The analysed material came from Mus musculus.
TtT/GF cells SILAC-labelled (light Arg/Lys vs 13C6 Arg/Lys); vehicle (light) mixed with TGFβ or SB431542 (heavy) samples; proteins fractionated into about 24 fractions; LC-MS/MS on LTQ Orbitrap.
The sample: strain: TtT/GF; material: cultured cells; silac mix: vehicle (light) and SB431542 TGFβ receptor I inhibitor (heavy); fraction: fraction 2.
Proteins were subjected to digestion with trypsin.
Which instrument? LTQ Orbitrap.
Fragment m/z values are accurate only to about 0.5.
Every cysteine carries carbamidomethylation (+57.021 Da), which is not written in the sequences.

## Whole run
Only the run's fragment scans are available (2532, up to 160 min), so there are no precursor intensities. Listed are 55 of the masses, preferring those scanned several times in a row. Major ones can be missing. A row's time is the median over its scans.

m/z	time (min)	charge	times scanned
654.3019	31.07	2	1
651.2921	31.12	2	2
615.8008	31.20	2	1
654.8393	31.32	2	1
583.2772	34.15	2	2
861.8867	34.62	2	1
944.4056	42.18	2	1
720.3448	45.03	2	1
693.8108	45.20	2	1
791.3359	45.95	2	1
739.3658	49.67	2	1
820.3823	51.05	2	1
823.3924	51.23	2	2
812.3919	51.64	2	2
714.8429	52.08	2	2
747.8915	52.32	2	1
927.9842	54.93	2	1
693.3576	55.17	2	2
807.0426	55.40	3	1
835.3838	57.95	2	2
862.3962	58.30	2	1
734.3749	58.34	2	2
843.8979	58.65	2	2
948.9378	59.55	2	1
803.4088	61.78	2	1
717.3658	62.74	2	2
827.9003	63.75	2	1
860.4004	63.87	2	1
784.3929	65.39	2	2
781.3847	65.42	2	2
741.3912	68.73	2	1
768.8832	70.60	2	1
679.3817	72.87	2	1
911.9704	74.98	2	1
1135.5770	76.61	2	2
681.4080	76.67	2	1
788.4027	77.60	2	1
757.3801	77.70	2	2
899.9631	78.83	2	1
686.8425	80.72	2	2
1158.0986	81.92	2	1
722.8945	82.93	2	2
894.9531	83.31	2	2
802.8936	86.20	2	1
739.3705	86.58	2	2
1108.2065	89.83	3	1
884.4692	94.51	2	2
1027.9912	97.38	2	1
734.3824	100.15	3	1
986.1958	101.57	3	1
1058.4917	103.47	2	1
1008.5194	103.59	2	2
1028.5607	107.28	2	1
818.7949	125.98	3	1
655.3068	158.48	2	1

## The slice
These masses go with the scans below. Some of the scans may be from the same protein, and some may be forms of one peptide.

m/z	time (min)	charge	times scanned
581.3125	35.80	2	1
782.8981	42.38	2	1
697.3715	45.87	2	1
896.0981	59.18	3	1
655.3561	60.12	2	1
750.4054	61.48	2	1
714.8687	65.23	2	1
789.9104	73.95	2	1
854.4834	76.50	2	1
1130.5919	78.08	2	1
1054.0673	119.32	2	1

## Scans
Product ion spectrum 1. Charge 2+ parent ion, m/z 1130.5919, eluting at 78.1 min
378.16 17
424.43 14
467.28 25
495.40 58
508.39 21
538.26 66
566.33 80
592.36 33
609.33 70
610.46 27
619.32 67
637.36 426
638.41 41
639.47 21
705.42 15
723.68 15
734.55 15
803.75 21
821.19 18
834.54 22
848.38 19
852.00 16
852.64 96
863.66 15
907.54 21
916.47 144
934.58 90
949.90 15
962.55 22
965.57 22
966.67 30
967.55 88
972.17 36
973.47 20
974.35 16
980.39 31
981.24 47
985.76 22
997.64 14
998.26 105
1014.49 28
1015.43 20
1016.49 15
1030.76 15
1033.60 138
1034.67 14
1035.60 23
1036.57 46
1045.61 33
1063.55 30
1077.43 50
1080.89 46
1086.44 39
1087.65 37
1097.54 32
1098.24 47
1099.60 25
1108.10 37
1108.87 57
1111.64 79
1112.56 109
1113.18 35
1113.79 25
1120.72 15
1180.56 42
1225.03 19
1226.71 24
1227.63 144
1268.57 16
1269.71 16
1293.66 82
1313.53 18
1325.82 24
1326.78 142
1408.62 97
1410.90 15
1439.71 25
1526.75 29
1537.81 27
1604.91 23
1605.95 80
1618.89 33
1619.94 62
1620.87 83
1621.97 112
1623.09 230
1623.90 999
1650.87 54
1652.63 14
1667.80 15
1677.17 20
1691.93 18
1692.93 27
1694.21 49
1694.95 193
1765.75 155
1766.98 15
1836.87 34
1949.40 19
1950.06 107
Assigned peaks:
y5 495.40
a5 538.26
b5 566.33
y6-H2O 592.36
a6 609.33
b6-H2O 619.32
b6 637.36
b6 iso1 638.41
y8-H2O 834.54
y8 852.64
y17-H2O++ 907.54
b9-H2O 916.47
b9 934.58
y9 967.55
y18++ 981.24
b10 1033.60
b10 iso1 1034.67
y10-NH3 1063.55
b11 1180.56
y11 1227.63
b12 1293.66
y12 1326.78
b13 1408.62
y13 1439.71
y14 1526.75
b14 1537.81
y15-H2O 1605.95
y15 1623.90
b15 1650.87
y16 1694.95
b16 1765.75
b17 1836.87
b18 1950.06
ID: VAEEHAPSIVFIDEIDAIGTK[+6.0201], probability 0.99
Source protein: 26S proteasome regulatory subunit 4 (Psmc1, P62192)

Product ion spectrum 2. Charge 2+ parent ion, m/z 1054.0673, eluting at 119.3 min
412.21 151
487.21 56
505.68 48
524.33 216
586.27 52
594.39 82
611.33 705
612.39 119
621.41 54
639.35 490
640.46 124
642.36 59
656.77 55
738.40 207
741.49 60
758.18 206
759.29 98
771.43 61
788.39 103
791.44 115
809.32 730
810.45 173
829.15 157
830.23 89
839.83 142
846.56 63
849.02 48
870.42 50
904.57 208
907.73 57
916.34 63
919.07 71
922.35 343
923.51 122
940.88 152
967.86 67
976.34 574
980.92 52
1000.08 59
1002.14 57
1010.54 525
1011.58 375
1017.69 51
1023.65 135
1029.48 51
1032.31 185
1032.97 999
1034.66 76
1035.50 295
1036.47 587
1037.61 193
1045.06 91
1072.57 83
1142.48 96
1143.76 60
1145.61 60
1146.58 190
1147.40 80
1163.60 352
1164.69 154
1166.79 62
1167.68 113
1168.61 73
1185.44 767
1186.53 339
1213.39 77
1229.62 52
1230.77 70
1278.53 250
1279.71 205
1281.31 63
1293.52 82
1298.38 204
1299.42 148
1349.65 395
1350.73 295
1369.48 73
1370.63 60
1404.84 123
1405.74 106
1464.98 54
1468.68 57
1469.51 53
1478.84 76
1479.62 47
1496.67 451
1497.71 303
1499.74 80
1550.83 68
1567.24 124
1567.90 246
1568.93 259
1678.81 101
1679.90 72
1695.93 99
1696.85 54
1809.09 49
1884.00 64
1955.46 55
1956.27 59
Assigned peaks:
b4 412.21
a6 611.33
b6-H2O 621.41
b6 639.35
b6 iso1 640.46
y11++ 656.77
b7 738.40
y17++ 940.88
parent-H2O++ 1045.06
y13 1468.68
y13 iso1 1469.51
y14-NH3 1550.83
y14 1567.90
y14 iso1 1568.93
y15-NH3 1678.81
y15-NH3 iso1 1679.90
y15 1695.93
y15 iso1 1696.85
ID: VQIAQVVGESTAM[+15.9949]LR[+6.0201]EGYK[+6.0201], probability 0.40; other, probability 0.60
Source protein: 7-methylguanosine phosphate-specific 5'-nucleotidase (Nt5c3b, Q3UFY7), if the peptide is right

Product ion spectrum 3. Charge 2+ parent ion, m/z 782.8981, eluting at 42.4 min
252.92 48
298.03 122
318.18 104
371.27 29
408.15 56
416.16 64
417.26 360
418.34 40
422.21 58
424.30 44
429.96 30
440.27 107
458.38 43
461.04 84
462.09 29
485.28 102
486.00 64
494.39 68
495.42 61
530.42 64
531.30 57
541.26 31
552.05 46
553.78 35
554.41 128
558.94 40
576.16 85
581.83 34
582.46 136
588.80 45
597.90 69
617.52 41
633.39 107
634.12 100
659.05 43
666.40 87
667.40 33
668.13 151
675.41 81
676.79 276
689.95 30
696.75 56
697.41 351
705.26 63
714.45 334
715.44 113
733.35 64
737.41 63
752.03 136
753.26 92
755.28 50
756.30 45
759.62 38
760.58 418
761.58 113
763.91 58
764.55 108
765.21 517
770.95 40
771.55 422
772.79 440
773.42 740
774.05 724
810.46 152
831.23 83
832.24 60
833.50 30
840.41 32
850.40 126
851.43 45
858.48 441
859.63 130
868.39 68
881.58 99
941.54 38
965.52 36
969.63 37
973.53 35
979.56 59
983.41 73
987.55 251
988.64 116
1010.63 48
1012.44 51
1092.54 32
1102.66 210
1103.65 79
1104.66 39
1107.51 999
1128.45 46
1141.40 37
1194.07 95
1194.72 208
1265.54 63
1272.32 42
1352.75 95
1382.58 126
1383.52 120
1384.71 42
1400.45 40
Assigned peaks:
b4 371.27
y3 424.30
b5-H2O 440.27
b5 458.38
y10++ 554.41
y5 582.46
y11++ 597.90
b7-H2O 666.40
b7-H2O iso1 667.40
y13-H2O++ 668.13
y13++ 676.79
y6 697.41
b8-H2O 737.41
parent-H2O++ 773.42
y7 810.46
b9-H2O 850.40
b9-H2O iso1 851.43
y8 881.58
b10-H2O 965.52
y9 1010.63
y10 1107.51
y11 1194.72
y13 1352.75
ID: VLGTSPEAIDSAENR[+6.0201], probability 0.99
Source protein: Multifunctional protein CAD (Cad, B2RQC6)

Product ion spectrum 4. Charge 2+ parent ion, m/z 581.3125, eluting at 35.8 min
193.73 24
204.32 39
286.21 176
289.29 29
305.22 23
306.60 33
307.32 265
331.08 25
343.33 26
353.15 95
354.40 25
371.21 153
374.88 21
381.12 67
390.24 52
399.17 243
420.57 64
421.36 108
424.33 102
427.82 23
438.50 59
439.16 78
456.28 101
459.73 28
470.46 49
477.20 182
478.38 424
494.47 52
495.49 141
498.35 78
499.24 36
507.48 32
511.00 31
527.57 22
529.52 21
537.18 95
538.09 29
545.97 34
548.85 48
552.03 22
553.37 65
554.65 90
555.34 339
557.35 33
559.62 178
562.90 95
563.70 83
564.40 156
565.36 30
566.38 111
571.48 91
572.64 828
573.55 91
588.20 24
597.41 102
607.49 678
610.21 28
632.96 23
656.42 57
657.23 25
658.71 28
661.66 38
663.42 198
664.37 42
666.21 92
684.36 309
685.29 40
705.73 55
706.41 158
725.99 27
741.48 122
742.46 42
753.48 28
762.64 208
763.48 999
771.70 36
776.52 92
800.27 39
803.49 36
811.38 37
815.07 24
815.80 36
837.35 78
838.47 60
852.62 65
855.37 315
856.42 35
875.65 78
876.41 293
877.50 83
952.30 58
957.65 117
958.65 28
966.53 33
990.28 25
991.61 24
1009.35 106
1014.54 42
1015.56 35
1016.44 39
Assigned peaks:
b3 286.21
y3 307.32
a4 371.21
b4 399.17
y4 421.36
b5 456.28
y5 478.38
y10++ 495.49
b6 555.34
parent-H2O++ 572.64
y6 607.49
b7 684.36
b7 iso1 685.29
y7 706.41
b8 741.48
b8 iso1 742.46
y8 763.48
b9 855.37
b9 iso1 856.42
y9 876.41
y9 iso1 877.50
b11-H2O 991.61
b11 1009.35
ID: GDIIGVEGNPGK[+6.0201], probability 0.99
Source protein: Lysine--tRNA ligase (Kars1, Q99MN1)

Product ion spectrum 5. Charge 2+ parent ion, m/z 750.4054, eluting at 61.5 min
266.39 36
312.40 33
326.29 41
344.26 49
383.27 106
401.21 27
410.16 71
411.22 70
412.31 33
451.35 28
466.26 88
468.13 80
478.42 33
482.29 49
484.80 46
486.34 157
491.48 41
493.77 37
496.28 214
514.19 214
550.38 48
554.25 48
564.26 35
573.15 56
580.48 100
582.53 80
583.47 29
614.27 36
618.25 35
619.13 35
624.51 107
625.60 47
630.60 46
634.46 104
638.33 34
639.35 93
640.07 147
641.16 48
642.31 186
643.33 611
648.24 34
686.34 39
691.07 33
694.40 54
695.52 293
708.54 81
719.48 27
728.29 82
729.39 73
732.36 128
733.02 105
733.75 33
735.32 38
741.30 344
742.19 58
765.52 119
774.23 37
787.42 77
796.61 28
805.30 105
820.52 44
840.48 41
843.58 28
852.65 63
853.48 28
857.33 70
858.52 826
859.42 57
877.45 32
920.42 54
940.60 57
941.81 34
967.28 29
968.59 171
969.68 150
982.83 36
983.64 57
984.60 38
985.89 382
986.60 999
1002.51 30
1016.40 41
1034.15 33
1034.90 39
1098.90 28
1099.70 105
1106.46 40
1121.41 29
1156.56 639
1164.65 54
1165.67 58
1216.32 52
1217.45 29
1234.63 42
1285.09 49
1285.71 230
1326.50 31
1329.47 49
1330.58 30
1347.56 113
Assigned peaks:
y2 266.39
b3-H2O 326.29
b3 344.26
b4-H2O 383.27
b4 401.21
y4 466.26
a5 486.34
b5-H2O 496.28
b5 514.19
y5 580.48
b6-H2O 624.51
b6-H2O iso1 625.60
y11-H2O++ 634.46
b6 642.31
y11++ 643.33
y6 695.52
parent-H2O++ 741.30
b7-H2O 787.42
b7 805.30
y7-H2O 840.48
y7 858.52
y7 iso1 859.42
b8 920.42
y8-H2O 968.59
y8 986.60
y9 1099.70
b10 1121.41
y10 1156.56
b11 1234.63
y11 1285.71
b12 1347.56
ID: TLEGIQYDNSLLK[+6.0201], probability 0.99
Source protein: Inhibitor of nuclear factor kappa-B kinase-interacting protein (Ikbip, Q9DBZ1)

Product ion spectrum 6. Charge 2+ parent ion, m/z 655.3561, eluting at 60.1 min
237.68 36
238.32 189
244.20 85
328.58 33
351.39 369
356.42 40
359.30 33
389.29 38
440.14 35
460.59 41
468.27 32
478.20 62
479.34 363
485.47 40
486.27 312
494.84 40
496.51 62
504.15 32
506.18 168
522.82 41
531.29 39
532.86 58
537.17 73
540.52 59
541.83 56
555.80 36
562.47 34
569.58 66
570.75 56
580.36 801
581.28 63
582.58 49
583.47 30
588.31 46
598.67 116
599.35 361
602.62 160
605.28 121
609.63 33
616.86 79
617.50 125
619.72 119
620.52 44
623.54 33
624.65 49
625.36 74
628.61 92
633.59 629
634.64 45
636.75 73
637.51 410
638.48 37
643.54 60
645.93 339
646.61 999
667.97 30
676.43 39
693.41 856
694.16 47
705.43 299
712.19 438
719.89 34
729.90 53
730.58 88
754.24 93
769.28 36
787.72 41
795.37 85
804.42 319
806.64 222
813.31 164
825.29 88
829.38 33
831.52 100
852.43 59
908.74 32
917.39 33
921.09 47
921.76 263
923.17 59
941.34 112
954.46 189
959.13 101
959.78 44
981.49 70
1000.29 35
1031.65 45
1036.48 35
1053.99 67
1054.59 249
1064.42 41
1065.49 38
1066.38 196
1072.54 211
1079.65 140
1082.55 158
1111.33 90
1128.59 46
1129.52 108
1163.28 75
Assigned peaks:
y2 238.32
y3 351.39
b4 389.29
y4 479.34
b5-H2O 486.27
b5 504.15
y5-H2O 562.47
y5 580.36
y5 iso1 581.28
b6-H2O 599.35
b6 617.50
parent-H2O++ 646.61
y6-NH3 676.43
y6 693.41
b7 730.58
y7 806.64
b8-H2O 813.31
b8 831.52
y8 921.76
b10-H2O 1054.59
b10 1072.54
y10 1079.65
b11 1129.52
ID: ETSADILTQIGR[+6.0201], probability 0.99
Source protein: Voltage-gated monoatomic cation channel TMEM109 (Tmem109, Q3UBX0)

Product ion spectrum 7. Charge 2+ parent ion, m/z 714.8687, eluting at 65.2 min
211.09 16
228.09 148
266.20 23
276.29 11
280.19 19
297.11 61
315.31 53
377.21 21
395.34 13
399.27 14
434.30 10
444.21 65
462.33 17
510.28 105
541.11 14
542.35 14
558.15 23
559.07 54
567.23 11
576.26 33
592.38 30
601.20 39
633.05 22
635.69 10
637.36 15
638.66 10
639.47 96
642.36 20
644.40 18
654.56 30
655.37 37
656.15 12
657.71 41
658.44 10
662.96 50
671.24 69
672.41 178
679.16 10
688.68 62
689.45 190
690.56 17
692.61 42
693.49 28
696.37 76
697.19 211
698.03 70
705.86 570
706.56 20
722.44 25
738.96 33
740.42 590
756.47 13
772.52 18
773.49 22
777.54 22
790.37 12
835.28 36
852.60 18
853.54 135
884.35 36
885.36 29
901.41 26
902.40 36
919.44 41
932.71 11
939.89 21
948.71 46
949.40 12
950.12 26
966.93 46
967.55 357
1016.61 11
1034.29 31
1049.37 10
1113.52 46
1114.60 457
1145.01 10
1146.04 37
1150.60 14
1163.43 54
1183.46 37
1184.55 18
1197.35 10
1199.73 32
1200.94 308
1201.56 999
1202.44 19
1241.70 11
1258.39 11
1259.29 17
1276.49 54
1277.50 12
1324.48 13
Assigned peaks:
b2 228.09
y2 266.20
b3-H2O 297.11
b3 315.31
y3-H2O 377.21
b4-H2O 444.21
y4 510.28
b5 576.26
y5 639.47
b6-H2O 671.24
b6-NH3 672.41
b6 689.45
b6 iso1 690.56
parent-H2O++ 705.86
y6-H2O 722.44
y6 740.42
b7-NH3 773.49
y7 853.54
b8-H2O 901.41
b8-NH3 902.40
b8 919.44
y8 967.55
y9 1114.60
b10 1163.43
y10 1201.56
y10 iso1 1202.44
b11 1276.49
b11 iso1 1277.50
ID: NLSFNITEDELK[+6.0201], probability 0.99
Source protein: Nucleolin (Ncl, P09405)

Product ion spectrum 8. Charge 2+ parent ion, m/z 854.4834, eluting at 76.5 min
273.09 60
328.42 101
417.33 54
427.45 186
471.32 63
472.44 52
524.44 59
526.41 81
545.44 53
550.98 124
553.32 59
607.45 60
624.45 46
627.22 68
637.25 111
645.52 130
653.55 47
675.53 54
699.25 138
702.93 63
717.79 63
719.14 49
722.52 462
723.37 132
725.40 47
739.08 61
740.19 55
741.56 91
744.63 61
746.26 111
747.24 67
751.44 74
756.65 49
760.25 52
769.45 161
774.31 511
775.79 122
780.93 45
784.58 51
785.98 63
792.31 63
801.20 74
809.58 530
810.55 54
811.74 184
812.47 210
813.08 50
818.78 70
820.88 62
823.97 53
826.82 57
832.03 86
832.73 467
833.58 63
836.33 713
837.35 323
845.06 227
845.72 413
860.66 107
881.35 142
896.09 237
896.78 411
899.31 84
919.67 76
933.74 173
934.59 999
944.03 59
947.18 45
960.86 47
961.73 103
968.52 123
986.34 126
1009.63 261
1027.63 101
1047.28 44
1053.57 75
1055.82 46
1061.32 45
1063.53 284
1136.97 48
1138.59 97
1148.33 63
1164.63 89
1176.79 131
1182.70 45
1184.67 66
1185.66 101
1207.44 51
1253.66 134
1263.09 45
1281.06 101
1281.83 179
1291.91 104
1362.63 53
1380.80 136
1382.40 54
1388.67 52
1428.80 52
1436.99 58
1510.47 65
Assigned peaks:
y2 328.42
y3 427.45
y4 526.41
y5-H2O 607.45
b6 699.25
y6 722.52
y6 iso1 723.37
y13++ 741.56
y7 809.58
y7 iso1 810.55
b7 812.47
parent-H2O++ 845.72
y8 896.78
b8 899.31
b9-H2O 968.52
b9 986.34
y9 1009.63
y10 1138.59
b11-H2O 1164.63
b11 1182.70
y11 1253.66
b12 1281.83
b13 1380.80
ID: ILVEDELSSPVVVFR[+6.0201], probability 0.99
Source protein: Pyridoxal-dependent decarboxylase domain-containing protein 1 (Pdxdc1, Q99K01)

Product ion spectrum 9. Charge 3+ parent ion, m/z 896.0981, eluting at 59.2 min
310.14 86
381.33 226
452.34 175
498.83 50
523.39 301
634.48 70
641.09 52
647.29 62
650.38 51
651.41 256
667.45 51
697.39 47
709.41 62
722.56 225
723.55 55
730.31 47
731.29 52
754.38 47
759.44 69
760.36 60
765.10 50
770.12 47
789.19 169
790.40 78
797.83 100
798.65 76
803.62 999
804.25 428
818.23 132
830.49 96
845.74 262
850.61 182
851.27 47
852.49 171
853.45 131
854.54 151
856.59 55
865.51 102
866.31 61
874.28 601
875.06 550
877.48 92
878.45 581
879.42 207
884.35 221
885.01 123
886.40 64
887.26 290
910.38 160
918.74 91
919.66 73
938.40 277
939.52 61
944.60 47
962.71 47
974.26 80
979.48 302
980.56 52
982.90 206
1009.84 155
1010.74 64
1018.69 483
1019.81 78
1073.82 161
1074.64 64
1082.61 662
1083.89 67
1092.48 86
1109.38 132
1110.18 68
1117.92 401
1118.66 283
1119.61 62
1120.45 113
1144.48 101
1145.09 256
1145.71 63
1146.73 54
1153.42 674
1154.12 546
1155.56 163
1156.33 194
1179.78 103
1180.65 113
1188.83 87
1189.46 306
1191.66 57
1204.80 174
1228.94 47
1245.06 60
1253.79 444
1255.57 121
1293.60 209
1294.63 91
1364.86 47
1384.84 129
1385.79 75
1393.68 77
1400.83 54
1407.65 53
Assigned peaks:
y2 310.14
y3 381.33
y4 452.34
y5 523.39
y6-NH3 634.48
y6 651.41
b14++ 697.39
y7 722.56
y7 iso1 723.55
b15++ 754.38
b16++ 797.83
y8 850.61
b17++ 854.54
b9 938.40
b9 iso1 939.52
y9 979.48
y9 iso1 980.56
b19++ 982.90
b20++ 1018.69
b21++ 1082.61
y10 1092.48
b22++ 1117.92
b23++ 1153.42
y11 1179.78
b24++ 1189.46
b25++ 1253.79
y12 1293.60
y12 iso1 1294.63
y13 1364.86
b14 1393.68
ID: MAEIGEHVAPSEAANSLEQAQAAAER[+6.0201], probability 0.99
Source protein: Multifunctional protein CAD (Cad, B2RQC6)

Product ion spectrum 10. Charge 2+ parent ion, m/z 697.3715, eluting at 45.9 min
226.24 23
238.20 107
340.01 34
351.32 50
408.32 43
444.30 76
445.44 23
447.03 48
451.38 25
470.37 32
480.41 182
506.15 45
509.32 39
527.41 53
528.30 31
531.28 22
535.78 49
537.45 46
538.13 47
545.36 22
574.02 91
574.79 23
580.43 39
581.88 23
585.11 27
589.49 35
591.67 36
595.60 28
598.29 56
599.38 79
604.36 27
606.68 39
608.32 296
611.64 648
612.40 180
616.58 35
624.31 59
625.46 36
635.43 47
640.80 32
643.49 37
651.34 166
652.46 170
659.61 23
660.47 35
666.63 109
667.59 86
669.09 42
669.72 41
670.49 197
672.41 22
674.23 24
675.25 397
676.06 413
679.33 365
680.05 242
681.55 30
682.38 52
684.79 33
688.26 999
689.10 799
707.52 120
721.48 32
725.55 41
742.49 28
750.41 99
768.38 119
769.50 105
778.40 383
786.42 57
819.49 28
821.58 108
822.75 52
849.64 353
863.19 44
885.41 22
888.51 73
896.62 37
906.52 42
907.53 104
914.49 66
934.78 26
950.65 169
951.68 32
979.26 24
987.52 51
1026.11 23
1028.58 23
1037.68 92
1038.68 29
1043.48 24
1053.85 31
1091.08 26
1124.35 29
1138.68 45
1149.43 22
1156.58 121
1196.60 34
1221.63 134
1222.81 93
Assigned peaks:
y2 238.20
y3 351.32
b4 444.30
b4 iso1 445.44
y4 480.41
b5-H2O 527.41
b5 545.36
b6-H2O 598.29
b6-NH3 599.38
y5 608.32
b7-NH3 670.49
parent-H2O++ 688.26
y6 707.52
b8-H2O 768.38
y7 778.40
b8 786.42
y8 849.64
b9 914.49
y9 950.65
y9 iso1 951.68
b10 1043.48
b11-H2O 1138.68
b11 1156.58
b12-NH3 1196.60
ID: LDNTTAAVQELGR[+6.0201], probability 0.99
Source protein: Early endosome antigen 1 (Eea1, Q8BL66)

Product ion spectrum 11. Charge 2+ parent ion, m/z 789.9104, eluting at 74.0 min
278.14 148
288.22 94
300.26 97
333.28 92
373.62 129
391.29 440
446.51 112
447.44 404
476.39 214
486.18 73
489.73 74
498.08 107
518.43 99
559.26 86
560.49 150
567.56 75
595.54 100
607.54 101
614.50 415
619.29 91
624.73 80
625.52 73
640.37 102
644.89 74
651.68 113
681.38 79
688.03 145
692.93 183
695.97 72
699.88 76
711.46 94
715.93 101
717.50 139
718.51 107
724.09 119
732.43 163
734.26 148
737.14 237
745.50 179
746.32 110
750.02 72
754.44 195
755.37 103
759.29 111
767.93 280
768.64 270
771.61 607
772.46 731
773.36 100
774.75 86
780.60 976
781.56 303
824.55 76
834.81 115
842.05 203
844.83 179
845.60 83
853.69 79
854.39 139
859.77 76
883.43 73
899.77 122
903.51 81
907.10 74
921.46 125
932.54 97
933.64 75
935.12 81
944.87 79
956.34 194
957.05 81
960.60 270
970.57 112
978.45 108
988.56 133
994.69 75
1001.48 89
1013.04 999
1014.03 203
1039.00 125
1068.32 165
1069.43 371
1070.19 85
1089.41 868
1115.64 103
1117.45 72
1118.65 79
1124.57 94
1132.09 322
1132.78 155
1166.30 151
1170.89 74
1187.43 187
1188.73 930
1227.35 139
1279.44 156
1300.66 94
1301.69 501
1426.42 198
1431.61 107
Assigned peaks:
b2 278.14
y2 300.26
b3 391.29
y3 447.44
y4 560.49
b5 619.29
y11++ 651.68
b6 734.26
parent-H2O++ 780.60
y8 960.60
b9-H2O 1001.48
y9 1089.41
b10-NH3 1115.64
b10 1132.78
y10 1188.73
y11 1301.69
ID: NYIVEDGDIIFFK[+6.0201], probability 0.99
Source protein: Obg-like ATPase 1 (Ola1, Q9CZ30)

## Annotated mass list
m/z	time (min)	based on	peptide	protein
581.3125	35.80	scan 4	GDIIGVEGNPGK[+6.0201]	Kars1
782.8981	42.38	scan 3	VLGTSPEAIDSAENR[+6.0201]	Cad
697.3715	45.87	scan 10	LDNTTAAVQELGR[+6.0201]	Eea1
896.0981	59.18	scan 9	MAEIGEHVAPSEAANSLEQAQAAAER[+6.0201]	Cad
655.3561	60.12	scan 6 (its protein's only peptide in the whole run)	ETSADILTQIGR[+6.0201]	Tmem109 (rests on one peptide)
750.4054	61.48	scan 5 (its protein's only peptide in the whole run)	TLEGIQYDNSLLK[+6.0201]	Ikbip (rests on one peptide)
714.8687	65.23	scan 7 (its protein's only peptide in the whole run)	NLSFNITEDELK[+6.0201]	Ncl (rests on one peptide)
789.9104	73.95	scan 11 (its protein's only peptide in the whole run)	NYIVEDGDIIFFK[+6.0201]	Ola1 (rests on one peptide)
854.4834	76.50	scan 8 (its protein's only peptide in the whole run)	ILVEDELSSPVVVFR[+6.0201]	Pdxdc1 (rests on one peptide)
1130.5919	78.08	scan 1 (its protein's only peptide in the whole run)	VAEEHAPSIVFIDEIDAIGTK[+6.0201]	Psmc1 (rests on one peptide)
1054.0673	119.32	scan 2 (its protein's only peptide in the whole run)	VQIAQVVGESTAM[+15.9949]LR[+6.0201]EGYK[+6.0201] (only a guess)	Nt5c3b, if the peptide is right (rests on one peptide)

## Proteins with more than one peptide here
- Scans 3 and 9: 2 peptides of Multifunctional protein CAD (Cad, B2RQC6). These scans cover residues 522-547 and 1034-1048 of its 2225 residues.